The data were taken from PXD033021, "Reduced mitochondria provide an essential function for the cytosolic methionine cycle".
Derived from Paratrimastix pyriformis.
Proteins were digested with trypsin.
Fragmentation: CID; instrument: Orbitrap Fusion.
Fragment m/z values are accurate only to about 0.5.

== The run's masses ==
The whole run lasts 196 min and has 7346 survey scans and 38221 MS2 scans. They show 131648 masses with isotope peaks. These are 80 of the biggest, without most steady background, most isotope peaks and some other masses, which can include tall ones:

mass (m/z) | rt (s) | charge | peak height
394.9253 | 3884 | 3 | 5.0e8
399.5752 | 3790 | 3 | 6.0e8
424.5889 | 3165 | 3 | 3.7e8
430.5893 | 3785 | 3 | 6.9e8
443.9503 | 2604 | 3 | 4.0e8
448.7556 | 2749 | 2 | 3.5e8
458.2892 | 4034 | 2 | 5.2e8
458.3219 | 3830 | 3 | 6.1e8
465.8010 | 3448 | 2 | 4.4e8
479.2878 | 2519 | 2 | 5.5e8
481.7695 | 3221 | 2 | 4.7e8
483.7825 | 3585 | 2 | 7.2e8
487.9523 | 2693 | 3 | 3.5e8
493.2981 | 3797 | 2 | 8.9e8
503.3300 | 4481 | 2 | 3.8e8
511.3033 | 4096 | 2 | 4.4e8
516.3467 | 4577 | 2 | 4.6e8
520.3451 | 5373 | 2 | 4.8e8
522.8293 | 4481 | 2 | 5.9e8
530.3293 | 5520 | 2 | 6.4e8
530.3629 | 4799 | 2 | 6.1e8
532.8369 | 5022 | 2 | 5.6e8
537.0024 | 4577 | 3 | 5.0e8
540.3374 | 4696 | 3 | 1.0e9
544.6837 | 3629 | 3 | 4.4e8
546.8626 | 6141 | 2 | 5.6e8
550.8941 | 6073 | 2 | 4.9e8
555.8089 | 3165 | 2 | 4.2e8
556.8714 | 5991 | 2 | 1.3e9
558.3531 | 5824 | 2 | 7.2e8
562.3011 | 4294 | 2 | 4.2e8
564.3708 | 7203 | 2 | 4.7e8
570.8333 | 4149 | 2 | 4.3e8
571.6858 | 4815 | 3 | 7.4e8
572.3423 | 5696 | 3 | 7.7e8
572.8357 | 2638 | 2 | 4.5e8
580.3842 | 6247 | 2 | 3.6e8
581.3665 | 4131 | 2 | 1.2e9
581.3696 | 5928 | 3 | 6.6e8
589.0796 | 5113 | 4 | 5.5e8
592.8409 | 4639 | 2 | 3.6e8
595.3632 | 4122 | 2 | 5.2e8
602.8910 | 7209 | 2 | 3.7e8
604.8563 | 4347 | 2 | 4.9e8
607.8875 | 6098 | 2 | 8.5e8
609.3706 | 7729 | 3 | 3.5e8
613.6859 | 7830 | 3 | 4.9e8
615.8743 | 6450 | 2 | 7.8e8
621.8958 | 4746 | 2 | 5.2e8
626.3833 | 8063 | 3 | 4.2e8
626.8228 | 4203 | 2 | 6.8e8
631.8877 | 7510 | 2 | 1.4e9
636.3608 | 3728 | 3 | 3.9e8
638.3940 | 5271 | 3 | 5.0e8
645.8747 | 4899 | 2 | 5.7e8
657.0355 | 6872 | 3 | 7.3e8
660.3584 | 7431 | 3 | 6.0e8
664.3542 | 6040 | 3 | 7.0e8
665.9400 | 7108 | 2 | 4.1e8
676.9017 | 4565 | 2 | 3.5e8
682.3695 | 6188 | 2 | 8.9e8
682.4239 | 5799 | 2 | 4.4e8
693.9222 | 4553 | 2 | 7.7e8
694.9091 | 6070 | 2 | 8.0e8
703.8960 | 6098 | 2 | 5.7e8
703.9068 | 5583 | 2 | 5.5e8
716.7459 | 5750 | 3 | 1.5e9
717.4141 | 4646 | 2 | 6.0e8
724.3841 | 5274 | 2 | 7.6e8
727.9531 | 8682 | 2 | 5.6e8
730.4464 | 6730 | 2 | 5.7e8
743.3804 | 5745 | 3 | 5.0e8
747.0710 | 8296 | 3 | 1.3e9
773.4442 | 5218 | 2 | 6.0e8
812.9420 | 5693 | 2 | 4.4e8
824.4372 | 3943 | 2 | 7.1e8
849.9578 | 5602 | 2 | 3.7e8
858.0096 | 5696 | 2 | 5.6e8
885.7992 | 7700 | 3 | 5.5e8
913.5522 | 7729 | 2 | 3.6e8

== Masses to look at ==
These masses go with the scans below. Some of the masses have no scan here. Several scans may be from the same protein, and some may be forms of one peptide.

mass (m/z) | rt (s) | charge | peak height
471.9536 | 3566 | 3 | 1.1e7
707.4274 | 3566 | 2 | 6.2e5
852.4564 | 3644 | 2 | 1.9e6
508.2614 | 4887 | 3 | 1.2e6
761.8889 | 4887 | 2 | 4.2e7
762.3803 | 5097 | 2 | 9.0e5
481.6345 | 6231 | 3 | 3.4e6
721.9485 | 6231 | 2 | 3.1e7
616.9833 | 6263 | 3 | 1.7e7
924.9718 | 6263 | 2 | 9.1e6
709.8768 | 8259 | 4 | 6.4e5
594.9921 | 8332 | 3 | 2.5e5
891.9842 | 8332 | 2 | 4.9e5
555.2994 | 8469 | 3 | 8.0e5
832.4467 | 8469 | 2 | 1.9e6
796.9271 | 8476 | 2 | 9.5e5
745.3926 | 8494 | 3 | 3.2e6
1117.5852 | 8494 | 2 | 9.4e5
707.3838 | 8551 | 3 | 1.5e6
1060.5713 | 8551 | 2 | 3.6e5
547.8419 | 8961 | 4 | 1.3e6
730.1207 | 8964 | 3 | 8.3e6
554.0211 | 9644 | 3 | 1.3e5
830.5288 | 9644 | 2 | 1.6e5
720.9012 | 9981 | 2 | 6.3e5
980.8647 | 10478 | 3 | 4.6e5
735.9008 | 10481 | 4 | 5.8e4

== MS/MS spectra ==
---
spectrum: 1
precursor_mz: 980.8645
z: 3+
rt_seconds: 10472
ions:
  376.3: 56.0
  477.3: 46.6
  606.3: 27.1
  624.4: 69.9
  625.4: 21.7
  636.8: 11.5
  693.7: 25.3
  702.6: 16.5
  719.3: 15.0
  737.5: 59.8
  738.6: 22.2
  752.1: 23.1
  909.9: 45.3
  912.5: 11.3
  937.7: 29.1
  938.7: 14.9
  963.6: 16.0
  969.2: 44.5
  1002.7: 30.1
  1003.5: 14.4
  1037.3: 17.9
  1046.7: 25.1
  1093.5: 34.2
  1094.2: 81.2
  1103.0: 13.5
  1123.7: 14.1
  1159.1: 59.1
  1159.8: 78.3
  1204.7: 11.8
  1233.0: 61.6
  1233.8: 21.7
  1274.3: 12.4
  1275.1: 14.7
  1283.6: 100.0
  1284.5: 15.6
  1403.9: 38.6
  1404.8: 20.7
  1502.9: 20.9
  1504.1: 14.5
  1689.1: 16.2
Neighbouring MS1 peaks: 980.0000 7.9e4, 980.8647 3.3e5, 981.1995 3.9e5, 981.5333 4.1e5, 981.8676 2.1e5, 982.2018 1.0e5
Marked peaks:
376.3  y1 +K(tmt)
477.3  y2 +T
624.4  y3 +F
737.5  y4 +I
937.7  y6 +SI
1123.7  y7 +W
912.5  b6
702.6  b10++
1502.9  b11 +V
752.1  b11++
909.9  b14++ +DAE
1002.7  b15++ +W
1103.0  b17++ +SI
1159.1  b18++ +I
1233.0  b19++ +F
1283.6  b20++ +T
693.7  b10-H2O++
1037.3  b16-H2O++
1093.5  b17-H2O++
1274.3  b20-H2O++
625.4  y3 13C
738.6  y4 13C
938.7  y6 13C
1504.1  b11 13C
Top hit: (tmt)-ITNPEQYQSIVDAEWSIIFTK(tmt), probability 0.99

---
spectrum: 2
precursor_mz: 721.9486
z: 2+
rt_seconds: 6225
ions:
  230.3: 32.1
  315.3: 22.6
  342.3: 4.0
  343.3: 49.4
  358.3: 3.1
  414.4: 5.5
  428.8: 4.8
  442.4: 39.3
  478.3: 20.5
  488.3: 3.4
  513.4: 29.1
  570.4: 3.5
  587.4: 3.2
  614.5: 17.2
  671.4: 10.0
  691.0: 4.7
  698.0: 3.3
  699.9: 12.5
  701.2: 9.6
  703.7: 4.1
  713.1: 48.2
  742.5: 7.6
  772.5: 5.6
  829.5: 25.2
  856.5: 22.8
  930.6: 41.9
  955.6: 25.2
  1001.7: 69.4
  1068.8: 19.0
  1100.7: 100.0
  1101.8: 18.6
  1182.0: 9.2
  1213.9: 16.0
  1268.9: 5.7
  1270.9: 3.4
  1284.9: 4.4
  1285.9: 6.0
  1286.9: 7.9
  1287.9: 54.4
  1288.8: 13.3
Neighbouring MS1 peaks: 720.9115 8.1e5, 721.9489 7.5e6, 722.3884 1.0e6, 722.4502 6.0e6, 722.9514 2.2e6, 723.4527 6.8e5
Marked peaks:
488.3  y4
587.4  y5 +V
772.5  y7 +AN
829.5  y8 +G
930.6  y9 +T
1001.7  y10 +A
1100.7  y11 +V
343.3  b1 +(tmt)-I
442.4  b2 +V
513.4  b3 +A
614.5  b4 +T
671.4  b5 +G
742.5  b6 +A
856.5  b7 +N
955.6  b8 +V
1068.8  b9 +I
1182.0  b10 +L
1268.9  b11 +S
358.3  y3-NH3
570.4  y5-NH3
342.3  y6-H2O++
315.3  a1
414.4  a2
713.1  precursor-H2O++
1101.8  y11 13C
Top hit: (tmt)-IVATGANVILSR, probability 0.99

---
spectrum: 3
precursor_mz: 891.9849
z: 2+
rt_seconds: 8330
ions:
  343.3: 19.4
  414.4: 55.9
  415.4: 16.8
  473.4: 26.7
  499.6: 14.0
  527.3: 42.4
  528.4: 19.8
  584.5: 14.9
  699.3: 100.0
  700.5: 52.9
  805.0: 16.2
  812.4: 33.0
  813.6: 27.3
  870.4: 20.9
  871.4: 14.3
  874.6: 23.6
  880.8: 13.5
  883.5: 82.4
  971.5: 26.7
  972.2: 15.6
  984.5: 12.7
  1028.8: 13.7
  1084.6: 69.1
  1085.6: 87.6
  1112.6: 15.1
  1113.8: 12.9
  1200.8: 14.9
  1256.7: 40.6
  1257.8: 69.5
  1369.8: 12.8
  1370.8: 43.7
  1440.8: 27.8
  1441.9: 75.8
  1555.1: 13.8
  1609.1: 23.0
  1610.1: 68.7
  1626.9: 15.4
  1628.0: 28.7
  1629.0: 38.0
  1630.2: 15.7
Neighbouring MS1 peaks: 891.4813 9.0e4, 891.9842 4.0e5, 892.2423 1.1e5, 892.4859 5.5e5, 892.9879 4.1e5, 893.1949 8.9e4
Marked peaks:
971.5  y8
1084.6  y9 +L
1256.7  y11 +GD
1369.8  y12 +I
1440.8  y13 +A
343.3  b1 +(tmt)-L
414.4  b2 +A
527.3  b3 +I
584.5  b4 +G
699.3  b5 +D
812.4  b6 +L
984.5  b8 +AT
1112.6  b9 +Q
1609.1  b13
1257.8  b10-H2O
499.6  a3
415.4  b2 13C
528.4  b3 13C
700.5  b5 13C
1113.8  b9 13C
Top hit: (tmt)-LAIGDLATQYFADR, probability 0.99

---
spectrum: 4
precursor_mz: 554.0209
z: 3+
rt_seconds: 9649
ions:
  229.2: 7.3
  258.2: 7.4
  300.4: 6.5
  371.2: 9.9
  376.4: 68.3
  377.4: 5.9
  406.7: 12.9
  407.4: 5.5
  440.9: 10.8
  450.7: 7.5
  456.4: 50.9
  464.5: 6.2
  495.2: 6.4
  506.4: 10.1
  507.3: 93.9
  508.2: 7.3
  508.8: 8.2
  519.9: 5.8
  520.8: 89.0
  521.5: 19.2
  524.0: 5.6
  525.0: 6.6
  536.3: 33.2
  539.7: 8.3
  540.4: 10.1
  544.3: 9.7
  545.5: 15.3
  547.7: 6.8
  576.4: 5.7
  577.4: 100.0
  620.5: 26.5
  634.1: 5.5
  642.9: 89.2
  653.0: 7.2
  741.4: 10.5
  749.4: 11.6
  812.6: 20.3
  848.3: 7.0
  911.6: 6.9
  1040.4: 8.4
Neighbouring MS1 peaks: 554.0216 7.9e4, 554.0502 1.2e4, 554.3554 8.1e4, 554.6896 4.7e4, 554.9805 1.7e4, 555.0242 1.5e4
Marked peaks:
376.4  y1 +K(tmt)
507.3  y2 +M
620.5  y3 +L
749.4  y4 +E
741.4  b5
371.2  b5++
812.6  b6 +A
406.7  b6++
911.6  b7 +V
456.4  b7++
1040.4  b8 +E
520.8  b8++
577.4  b9++ +L
642.9  b10++ +M
634.1  b10-H2O++
377.4  y1 13C
508.2  y2 13C
Top hit: (tmt)-SVVLIAVELMK(tmt), probability 0.99

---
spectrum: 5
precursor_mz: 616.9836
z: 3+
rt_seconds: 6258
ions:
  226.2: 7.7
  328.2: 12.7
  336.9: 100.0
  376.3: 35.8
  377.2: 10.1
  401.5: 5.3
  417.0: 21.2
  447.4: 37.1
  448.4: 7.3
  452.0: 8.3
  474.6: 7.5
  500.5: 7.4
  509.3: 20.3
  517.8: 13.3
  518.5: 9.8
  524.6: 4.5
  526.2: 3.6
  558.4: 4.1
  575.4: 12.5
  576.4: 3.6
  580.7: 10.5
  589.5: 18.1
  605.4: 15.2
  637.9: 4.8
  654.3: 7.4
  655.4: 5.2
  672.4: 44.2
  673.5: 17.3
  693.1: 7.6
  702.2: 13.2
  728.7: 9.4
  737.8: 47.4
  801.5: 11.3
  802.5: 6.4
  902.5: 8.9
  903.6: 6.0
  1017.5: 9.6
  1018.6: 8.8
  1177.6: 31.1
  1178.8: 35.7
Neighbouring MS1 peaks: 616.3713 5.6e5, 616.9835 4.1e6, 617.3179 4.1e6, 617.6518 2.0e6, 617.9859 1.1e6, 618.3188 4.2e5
Marked peaks:
376.3  y1 +K(tmt)
447.4  y2 +A
575.4  y3 +Q
672.4  y4 +P
336.9  y4++
417.0  y5++ +C(cam)
474.6  y6++ +D
654.3  b3 +(tmt)-YNF
801.5  b4 +F
902.5  b5 +T
452.0  b5++
1017.5  b6 +D
509.3  b6++
1177.6  b7 +C(cam)
637.9  b8++ +P
702.2  b9++ +Q
737.8  b10++ +A
558.4  y3-NH3
500.5  b6-H2O++
589.5  b7++ or y8-H2O++
728.7  y10++ or b10-H2O++
377.2  y1 13C
448.4  y2 13C
576.4  y3 13C
673.5  y4 13C
802.5  b4 13C
903.6  b5 13C
Top hit: (tmt)-YNFFTDC(cam)PQAK(tmt), probability 0.99

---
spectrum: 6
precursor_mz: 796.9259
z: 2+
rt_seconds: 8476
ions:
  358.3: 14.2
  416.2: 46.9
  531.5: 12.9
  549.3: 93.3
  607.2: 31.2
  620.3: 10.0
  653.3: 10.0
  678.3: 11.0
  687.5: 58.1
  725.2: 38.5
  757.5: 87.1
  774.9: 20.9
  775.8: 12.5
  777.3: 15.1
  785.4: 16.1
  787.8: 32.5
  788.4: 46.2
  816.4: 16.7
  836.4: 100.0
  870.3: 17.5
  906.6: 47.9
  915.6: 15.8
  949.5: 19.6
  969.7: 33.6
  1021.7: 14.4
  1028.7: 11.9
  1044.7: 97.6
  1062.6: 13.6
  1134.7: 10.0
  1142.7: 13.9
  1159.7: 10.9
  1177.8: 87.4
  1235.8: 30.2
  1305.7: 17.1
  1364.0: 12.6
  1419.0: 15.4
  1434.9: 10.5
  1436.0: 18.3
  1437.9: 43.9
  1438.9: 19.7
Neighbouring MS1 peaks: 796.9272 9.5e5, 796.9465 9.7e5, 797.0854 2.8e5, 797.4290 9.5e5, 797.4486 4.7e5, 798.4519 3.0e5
Marked peaks:
416.2  y3 +QLR
757.5  y6 +ILD
1044.7  y9 +ATD
549.3  b3 +(tmt)-GFD
620.3  b4 +A
836.4  b6 +TD
949.5  b7 +I
1062.6  b8 +L
1305.7  b10 +DQ
531.5  y4 or b3-H2O
1159.7  y10 or b9-H2O
788.4  precursor-H2O++
Top hit: (tmt)-GFDATDILDQLR, probability 0.99

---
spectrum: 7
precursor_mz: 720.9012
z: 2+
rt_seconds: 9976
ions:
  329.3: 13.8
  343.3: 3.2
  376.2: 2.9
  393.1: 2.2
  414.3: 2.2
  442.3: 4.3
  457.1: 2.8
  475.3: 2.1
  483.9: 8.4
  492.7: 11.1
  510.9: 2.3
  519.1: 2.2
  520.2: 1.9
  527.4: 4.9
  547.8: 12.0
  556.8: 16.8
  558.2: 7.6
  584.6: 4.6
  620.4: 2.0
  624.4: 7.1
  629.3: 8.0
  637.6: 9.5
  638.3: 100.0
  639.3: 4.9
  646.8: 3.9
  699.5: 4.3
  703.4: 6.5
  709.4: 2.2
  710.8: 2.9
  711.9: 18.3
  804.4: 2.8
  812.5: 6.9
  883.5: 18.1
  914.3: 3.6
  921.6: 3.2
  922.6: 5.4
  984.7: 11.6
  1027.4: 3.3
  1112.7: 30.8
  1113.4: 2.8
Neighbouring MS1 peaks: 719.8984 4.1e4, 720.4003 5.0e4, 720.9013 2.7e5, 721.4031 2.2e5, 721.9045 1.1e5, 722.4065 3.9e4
Compared with scan 3, the neutral mass is about 342.17 Da lighter. Shared peaks include that scan's b1, b2, b3, b4, b5, b6, b8 and b9. Shifted by that mass: scan 3's y8 to 629.3 (y5 here), y11 to 914.3 (y8 here), y12 to 1027.4 (y9 here).
Marked peaks:
329.3  y2 +YF
457.1  y3 +Q
558.2  y4 +T
629.3  y5 +A
914.3  y8 +GDL
1027.4  y9 +I
343.3  b1 +(tmt)-L
414.3  b2 +A
527.4  b3 +I
584.6  b4 +G
699.5  b5 +D
812.5  b6 +L
883.5  b7 +A
984.7  b8 +T
1112.7  b9 +Q
711.9  precursor-H2O++
Top hit: (tmt)-LAIGDLATQYF, probability 0.99

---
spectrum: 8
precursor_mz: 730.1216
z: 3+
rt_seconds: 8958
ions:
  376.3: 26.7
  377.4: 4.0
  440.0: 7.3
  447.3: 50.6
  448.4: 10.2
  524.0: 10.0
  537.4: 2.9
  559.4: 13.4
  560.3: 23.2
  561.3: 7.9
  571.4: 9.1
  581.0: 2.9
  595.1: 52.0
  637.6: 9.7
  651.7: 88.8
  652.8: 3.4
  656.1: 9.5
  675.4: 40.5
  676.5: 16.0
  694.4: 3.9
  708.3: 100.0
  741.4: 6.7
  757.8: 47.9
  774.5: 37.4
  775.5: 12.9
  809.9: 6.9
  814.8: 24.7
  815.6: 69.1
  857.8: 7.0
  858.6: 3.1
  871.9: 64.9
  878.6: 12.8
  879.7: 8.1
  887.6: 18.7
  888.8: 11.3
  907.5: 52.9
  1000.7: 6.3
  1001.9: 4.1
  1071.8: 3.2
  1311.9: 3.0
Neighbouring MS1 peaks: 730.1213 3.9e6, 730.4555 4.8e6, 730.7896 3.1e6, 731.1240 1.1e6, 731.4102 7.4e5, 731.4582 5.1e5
Marked peaks:
376.3  y1 +K(tmt)
447.3  y2 +A
560.3  y3 +I
675.4  y4 +D
774.5  y5 +V
887.6  y6 +L
1000.7  y7 +L
1071.8  y8 +A
656.1  y11++ +PAA
571.4  b3 +(tmt)-LLD
741.4  b5 +VA
878.6  b6 +H
440.0  b6++
524.0  b8++ +PA
559.4  b9++ +A
595.1  b10++ +A
651.7  b11++ +L
708.3  b12++ +L
757.8  b13++ +V
814.8  b14++ +D
871.9  b15++ +I
907.5  b16++ +A
377.4  y1 13C
448.4  y2 13C
561.3  y3 13C
676.5  y4 13C
775.5  y5 13C
879.7  b6 13C
888.8  y6 13C
Top hit: (tmt)-LLDVAHPAAALLVDIAK(tmt), probability 0.99

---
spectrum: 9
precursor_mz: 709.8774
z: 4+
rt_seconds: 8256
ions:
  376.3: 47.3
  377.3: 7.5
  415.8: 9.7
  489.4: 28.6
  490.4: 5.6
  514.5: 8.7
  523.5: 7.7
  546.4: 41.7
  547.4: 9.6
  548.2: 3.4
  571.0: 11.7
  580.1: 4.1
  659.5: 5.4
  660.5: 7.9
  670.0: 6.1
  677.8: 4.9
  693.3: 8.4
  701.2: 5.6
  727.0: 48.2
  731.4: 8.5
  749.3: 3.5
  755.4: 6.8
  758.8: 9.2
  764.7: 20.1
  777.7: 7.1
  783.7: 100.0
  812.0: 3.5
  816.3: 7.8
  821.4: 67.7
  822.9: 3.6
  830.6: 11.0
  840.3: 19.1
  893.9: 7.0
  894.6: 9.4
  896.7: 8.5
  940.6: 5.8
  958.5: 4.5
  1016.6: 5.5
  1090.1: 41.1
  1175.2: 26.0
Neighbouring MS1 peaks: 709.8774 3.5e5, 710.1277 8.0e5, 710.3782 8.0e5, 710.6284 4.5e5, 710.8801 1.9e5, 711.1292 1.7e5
Marked peaks:
376.3  y1 +K(tmt)
489.4  y2 +I
546.4  y3 +G
659.5  y4 +I
840.3  y12++
896.7  y13++ +L
660.5  b4
731.4  b5 +A
830.6  b6 +V
415.8  b6++
893.9  b14++
377.3  y1 13C
490.4  y2 13C
547.4  y3 13C
Top hit: (tmt)-MAVEAVQSLDEDLREDM(ox)IGIK(tmt), probability 0.99

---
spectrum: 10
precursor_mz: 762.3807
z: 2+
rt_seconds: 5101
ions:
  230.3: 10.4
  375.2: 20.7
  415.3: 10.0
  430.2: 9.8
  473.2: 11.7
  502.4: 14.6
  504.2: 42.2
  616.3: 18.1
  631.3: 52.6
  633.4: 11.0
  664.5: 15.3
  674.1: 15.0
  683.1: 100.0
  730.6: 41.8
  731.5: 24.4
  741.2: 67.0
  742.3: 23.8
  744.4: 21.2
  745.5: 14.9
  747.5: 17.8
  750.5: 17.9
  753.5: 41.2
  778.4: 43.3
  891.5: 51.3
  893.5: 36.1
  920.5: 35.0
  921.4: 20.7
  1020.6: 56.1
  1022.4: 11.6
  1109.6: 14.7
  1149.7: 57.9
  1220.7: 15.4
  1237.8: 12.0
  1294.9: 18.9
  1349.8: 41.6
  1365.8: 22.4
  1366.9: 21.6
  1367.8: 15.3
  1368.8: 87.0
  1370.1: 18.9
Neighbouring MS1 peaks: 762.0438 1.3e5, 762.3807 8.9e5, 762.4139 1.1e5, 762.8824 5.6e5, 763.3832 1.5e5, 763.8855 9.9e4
Marked peaks:
375.2  y3 +AER
504.2  y4 +E
633.4  y5 +E
893.5  y7 +FI
1022.4  y8 +Q(deam)
1109.6  y9 +S
1237.8  y11 +GA
415.3  b3 +(tmt)-GGA
502.4  b4 +S
631.3  b5 +Q(deam)
778.4  b6 +F
891.5  b7 +I
1020.6  b8 +E
1149.7  b9 +E
1220.7  b10 +A
1349.8  b11 +E
616.3  y5-NH3
753.5  precursor-H2O++
Top hit: (tmt)-GGASQ(deam)FIEEAER, probability 0.99

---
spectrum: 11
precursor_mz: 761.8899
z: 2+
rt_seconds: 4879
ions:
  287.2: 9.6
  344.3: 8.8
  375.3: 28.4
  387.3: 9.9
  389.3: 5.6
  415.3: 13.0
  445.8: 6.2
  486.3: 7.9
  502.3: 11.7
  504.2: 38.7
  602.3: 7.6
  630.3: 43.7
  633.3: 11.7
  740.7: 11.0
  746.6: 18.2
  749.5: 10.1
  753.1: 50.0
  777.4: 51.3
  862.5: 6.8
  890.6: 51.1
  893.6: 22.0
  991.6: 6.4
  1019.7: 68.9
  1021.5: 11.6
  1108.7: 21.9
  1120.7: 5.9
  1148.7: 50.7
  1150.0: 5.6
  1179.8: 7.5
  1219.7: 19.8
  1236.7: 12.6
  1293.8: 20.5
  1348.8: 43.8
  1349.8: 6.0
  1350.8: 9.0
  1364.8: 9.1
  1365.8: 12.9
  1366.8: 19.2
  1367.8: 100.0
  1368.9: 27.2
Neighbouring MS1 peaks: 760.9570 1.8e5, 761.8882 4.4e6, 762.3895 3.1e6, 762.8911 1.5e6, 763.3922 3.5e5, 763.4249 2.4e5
Relative to scan 10, the neutral mass is about 0.98 Da lighter. The peaks in common include that scan's b3, y3, y4, y5 and y7.
Marked peaks:
375.3  y3 +AER
504.2  y4 +E
633.3  y5 +E
746.6  y6 +I
893.6  y7 +F
1021.5  y8 +Q
1108.7  y9 +S
1179.8  y10 +A
1236.7  y11 +G
344.3  b2 +(tmt)-GG
415.3  b3 +A
630.3  b5 +SQ
777.4  b6 +F
890.6  b7 +I
1019.7  b8 +E
1148.7  b9 +E
1219.7  b10 +A
1348.8  b11 +E
486.3  y4-H2O
387.3  a3
602.3  a5
749.5  a6
862.5  a7
991.6  a8
1120.7  a9
287.2  b1 or y2-NH3
502.3  b4 or y8-H2O++
753.1  precursor-H2O++
1349.8  b11 13C
Top hit: (tmt)-GGASQFIEEAER, probability 0.99

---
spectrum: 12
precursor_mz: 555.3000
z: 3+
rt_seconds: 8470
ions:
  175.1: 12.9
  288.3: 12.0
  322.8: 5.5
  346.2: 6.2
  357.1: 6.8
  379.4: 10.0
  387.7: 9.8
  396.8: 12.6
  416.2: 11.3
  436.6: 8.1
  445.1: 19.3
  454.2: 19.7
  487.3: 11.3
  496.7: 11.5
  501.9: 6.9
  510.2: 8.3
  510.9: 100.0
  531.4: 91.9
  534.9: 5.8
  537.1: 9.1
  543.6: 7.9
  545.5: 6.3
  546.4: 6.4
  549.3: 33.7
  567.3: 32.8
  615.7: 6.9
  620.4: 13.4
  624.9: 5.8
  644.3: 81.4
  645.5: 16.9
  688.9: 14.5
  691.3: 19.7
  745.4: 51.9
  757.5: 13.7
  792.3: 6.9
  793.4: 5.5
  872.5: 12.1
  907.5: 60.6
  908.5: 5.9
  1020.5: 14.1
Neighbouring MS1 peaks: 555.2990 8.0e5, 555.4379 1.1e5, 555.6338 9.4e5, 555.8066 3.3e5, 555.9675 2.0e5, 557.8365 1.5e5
Against scan 6, this peptide measures about 71.04 Da heavier. Recurring here: that scan's y3 and y6. Moved by the same mass: that scan's b3 to 620.4 (b4 here), b4 to 691.3 (b5 here), b6 to 907.5 (b7 here), b7 to 1020.5 (b8 here).
Marked peaks:
175.1  y1 +R
288.3  y2 +L
416.2  y3 +Q
531.4  y4 +D
644.3  y5 +L
322.8  y5++
757.5  y6 +I
379.4  y6++
872.5  y7 +D
436.6  y7++
620.4  b4
691.3  b5 +A
346.2  b5++
792.3  b6 +T
396.8  b6++
907.5  b7 +D
454.2  b7++
1020.5  b8 +I
510.9  b8++
567.3  b9++ +L
624.9  b10++ +D
688.9  b11++ +Q
745.4  b12++ +L
387.7  b6-H2O++
501.9  b8-H2O++
487.3  y8++ or b3-H2O
549.3  precursor-H2O+++
645.5  y5 13C
908.5  b7 13C
Top hit: (tmt)-AGFDATDILDQLR, probability 0.99

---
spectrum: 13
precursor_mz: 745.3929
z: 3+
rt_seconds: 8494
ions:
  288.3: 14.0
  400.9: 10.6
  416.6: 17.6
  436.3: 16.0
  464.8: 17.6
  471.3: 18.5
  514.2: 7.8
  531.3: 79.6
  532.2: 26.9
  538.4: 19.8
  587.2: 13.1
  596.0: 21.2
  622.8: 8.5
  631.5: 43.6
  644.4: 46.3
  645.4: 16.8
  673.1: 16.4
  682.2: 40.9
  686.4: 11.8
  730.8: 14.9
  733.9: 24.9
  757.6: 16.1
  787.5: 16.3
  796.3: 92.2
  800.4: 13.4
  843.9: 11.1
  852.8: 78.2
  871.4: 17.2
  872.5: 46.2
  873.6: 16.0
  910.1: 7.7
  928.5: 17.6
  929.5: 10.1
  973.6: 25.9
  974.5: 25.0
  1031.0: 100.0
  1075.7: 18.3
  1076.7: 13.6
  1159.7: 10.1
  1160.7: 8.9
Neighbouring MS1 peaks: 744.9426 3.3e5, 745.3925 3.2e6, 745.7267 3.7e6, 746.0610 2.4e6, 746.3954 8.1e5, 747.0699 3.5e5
Compared with scan 12, this peptide measures about 570.28 Da heavier. The peaks in common include that scan's y2, y4, y5, y6 and y7. Shifted by that mass, divided by the ion's charge: scan 12's b5++ to 631.5 (b10++ here), b8++ to 796.3 (b13++ here), b9++ to 852.8 (b14++ here), b10++ to 910.1 (b15++ here).
Marked peaks:
288.3  y2 +LR
531.3  y4 +DQ
644.4  y5 +L
757.6  y6 +I
872.5  y7 +D
973.6  y8 +T
1159.7  y10 +DA
471.3  b2 +(tmt)-QL
686.4  b4 +SQ
800.4  b5 +N
400.9  b5++
871.4  b6 +A
928.5  b7 +G
464.8  b7++
1075.7  b8 +F
538.4  b8++
596.0  b9++ +D
631.5  b10++ +A
796.3  b13++ +TDI
852.8  b14++ +L
910.1  b15++ +D
682.2  y12++ or b11++
532.2  y4 13C
645.4  y5 13C
873.6  y7 13C
929.5  b7 13C
1076.7  b8 13C
1160.7  y10 13C
Top hit: (tmt)-QLSQNAGFDATDILDQLR, probability 0.99

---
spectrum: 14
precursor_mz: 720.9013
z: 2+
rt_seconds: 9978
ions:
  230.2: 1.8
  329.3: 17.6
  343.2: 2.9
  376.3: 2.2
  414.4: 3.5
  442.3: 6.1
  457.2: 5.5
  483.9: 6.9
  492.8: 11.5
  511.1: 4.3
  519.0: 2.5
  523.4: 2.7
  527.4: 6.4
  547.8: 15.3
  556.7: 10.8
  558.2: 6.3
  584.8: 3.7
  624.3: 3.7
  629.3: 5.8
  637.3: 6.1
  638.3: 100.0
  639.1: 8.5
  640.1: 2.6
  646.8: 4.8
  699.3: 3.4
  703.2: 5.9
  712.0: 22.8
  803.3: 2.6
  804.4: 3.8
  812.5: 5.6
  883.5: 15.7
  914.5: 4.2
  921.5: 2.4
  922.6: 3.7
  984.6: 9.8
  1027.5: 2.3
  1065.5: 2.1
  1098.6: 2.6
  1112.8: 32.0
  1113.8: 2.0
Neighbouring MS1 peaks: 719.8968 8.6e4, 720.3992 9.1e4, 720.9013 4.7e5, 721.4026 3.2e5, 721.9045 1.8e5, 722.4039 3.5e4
Same precursor as scan 7 and at about the same time. The peaks in common include that scan's b8, b9, y2, y3, y4, y5, y8 and y9.
Marked peaks:
329.3  y2 +YF
457.2  y3 +Q
558.2  y4 +T
629.3  y5 +A
914.5  y8 +GDL
1027.5  y9 +I
1098.6  y10 +A
343.2  b1 +(tmt)-L
414.4  b2 +A
527.4  b3 +I
699.3  b5 +GD
812.5  b6 +L
883.5  b7 +A
984.6  b8 +T
1112.8  b9 +Q
712.0  precursor-H2O++
1113.8  b9 13C
Top hit: (tmt)-LAIGDLATQYF, probability 0.99

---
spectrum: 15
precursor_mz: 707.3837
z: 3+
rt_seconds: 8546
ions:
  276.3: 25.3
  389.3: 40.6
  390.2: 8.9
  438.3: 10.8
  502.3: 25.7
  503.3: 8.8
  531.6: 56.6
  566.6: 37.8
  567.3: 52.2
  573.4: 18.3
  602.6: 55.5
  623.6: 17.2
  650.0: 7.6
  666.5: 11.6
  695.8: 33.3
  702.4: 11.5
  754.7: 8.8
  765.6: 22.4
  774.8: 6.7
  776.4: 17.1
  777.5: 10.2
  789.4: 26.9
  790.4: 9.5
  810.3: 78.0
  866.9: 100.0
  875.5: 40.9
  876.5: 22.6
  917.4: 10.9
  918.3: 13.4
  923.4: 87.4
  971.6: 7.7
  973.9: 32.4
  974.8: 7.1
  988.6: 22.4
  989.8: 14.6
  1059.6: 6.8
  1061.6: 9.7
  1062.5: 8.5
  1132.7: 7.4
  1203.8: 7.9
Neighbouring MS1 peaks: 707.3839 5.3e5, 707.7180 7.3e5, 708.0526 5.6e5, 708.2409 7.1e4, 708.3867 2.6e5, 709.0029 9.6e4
Marked peaks:
276.3  y2 +TR
389.3  y3 +L
502.3  y4 +L
573.4  y5 +A
702.4  y6 +E
789.4  y7 +S
917.4  y8 +Q
988.6  y9 +A
1059.6  y10 +A
623.6  y11++ +W
776.4  b6
875.5  b7 +V
438.3  b7++
1061.6  b8 +W
1132.7  b9 +A
566.6  b9++
1203.8  b10 +A
602.6  b10++
666.5  b11++ +Q
774.8  b13++ +SE
810.3  b14++ +A
866.9  b15++ +L
923.4  b16++ +L
973.9  b17++ +T
971.6  y9-NH3
765.6  b13-H2O++ or y14++
390.2  y3 13C
503.3  y4 13C
777.5  b6 13C
790.4  y7 13C
876.5  b7 13C
989.8  y9 13C
Top hit: (tmt)-AAAFGEVWAAQSEALLTR, probability 0.99

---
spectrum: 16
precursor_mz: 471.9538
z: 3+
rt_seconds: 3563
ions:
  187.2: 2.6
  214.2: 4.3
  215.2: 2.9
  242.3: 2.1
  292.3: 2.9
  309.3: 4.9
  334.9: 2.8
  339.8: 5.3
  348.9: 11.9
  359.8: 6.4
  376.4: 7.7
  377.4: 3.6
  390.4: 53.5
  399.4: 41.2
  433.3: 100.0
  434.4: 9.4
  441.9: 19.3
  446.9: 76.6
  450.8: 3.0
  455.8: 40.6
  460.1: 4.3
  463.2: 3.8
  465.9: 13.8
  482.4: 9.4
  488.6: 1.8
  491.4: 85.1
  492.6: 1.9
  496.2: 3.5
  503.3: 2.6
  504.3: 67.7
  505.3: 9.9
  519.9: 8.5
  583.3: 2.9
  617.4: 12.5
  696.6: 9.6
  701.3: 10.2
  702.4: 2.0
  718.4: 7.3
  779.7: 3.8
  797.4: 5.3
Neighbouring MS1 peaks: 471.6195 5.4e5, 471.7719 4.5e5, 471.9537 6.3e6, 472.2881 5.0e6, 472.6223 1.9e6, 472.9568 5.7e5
Marked peaks:
376.4  y1 +K(tmt)
433.3  y2 +G
504.3  y3 +A
617.4  y4 +I
309.3  y4++
718.4  y5 +T
359.8  y5++
496.2  b2 +(tmt)-EH
583.3  b3 +S
292.3  b3++
348.9  b4++ +L
797.4  b5 +T
399.4  b5++
455.8  b6++ +I
491.4  b7++ +A
519.9  b8++ +G
701.3  y5-NH3
450.8  y7-H2O++
339.8  b4-H2O++
390.4  b5-H2O++
446.9  b6-H2O++
482.4  b7-H2O++
465.9  precursor-H2O+++
434.4  y2 13C
505.3  y3 13C
702.4  y5-NH3 13C
Top hit: (tmt)-EHSLTIAGK(tmt), probability 0.99

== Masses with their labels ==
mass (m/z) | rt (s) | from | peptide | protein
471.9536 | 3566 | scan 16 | (tmt)-EHSLTIAGK(tmt) | T-complex protein 1 subunit eta (A0ABQ8U6R9)
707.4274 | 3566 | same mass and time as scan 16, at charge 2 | (tmt)-EHSLTIAGK(tmt) | T-complex protein 1 subunit eta (A0ABQ8U6R9)
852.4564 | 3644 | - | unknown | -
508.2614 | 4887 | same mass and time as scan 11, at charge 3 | (tmt)-GGASQFIEEAER | T-complex protein 1 subunit eta (A0ABQ8U6R9)
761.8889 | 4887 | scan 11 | (tmt)-GGASQFIEEAER | T-complex protein 1 subunit eta (A0ABQ8U6R9)
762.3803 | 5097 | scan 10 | (tmt)-GGASQ(deam)FIEEAER | T-complex protein 1 subunit eta (A0ABQ8U6R9)
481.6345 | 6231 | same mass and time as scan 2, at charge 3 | (tmt)-IVATGANVILSR | T-complex protein 1 subunit eta (A0ABQ8U6R9)
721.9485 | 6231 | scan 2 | (tmt)-IVATGANVILSR | T-complex protein 1 subunit eta (A0ABQ8U6R9)
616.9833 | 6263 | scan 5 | (tmt)-YNFFTDC(cam)PQAK(tmt) | T-complex protein 1 subunit eta (A0ABQ8U6R9)
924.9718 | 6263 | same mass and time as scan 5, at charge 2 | (tmt)-YNFFTDC(cam)PQAK(tmt) | T-complex protein 1 subunit eta (A0ABQ8U6R9)
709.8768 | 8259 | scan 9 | (tmt)-MAVEAVQSLDEDLREDM(ox)IGIK(tmt) | T-complex protein 1 subunit eta (A0ABQ8U6R9)
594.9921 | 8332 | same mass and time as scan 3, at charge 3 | (tmt)-LAIGDLATQYFADR | T-complex protein 1 subunit eta (A0ABQ8U6R9)
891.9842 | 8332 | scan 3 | (tmt)-LAIGDLATQYFADR | T-complex protein 1 subunit eta (A0ABQ8U6R9)
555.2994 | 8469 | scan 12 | (tmt)-AGFDATDILDQLR | T-complex protein 1 subunit eta (A0ABQ8U6R9)
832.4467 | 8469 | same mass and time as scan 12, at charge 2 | (tmt)-AGFDATDILDQLR | T-complex protein 1 subunit eta (A0ABQ8U6R9)
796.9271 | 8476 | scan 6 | (tmt)-GFDATDILDQLR | T-complex protein 1 subunit eta (A0ABQ8U6R9)
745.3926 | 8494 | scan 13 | (tmt)-QLSQNAGFDATDILDQLR | T-complex protein 1 subunit eta (A0ABQ8U6R9)
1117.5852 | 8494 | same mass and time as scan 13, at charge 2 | (tmt)-QLSQNAGFDATDILDQLR | T-complex protein 1 subunit eta (A0ABQ8U6R9)
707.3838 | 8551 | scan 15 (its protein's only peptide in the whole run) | (tmt)-AAAFGEVWAAQSEALLTR | HCaRG protein (A0ABQ8U8F7) (rests on one peptide)
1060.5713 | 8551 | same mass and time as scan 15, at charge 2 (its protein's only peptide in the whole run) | (tmt)-AAAFGEVWAAQSEALLTR | HCaRG protein (A0ABQ8U8F7) (rests on one peptide)
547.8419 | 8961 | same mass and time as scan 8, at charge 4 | (tmt)-LLDVAHPAAALLVDIAK(tmt) | T-complex protein 1 subunit eta (A0ABQ8U6R9)
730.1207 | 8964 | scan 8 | (tmt)-LLDVAHPAAALLVDIAK(tmt) | T-complex protein 1 subunit eta (A0ABQ8U6R9)
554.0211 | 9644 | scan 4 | (tmt)-SVVLIAVELMK(tmt) | T-complex protein 1 subunit eta (A0ABQ8U6R9)
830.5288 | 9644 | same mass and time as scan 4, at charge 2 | (tmt)-SVVLIAVELMK(tmt) | T-complex protein 1 subunit eta (A0ABQ8U6R9)
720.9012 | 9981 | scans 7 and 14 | (tmt)-LAIGDLATQYF | T-complex protein 1 subunit eta (A0ABQ8U6R9)
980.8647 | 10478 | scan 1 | (tmt)-ITNPEQYQSIVDAEWSIIFTK(tmt) | T-complex protein 1 subunit eta (A0ABQ8U6R9)
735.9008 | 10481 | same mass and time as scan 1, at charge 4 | (tmt)-ITNPEQYQSIVDAEWSIIFTK(tmt) | T-complex protein 1 subunit eta (A0ABQ8U6R9)

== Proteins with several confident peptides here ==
- Scans 1, 2, 3, 4, 5, 6, 7, 8, 9, 10, 11, 12, 13, 14 and 16: 13 peptides of T-complex protein 1 subunit eta (PAPYR_10108, A0ABQ8U6R9). These scans cover residues 46-62, 74-84, 156-176, 235-255, 259-284, 336-346, 354-365, 400-408 and 426-443 of its 537 residues.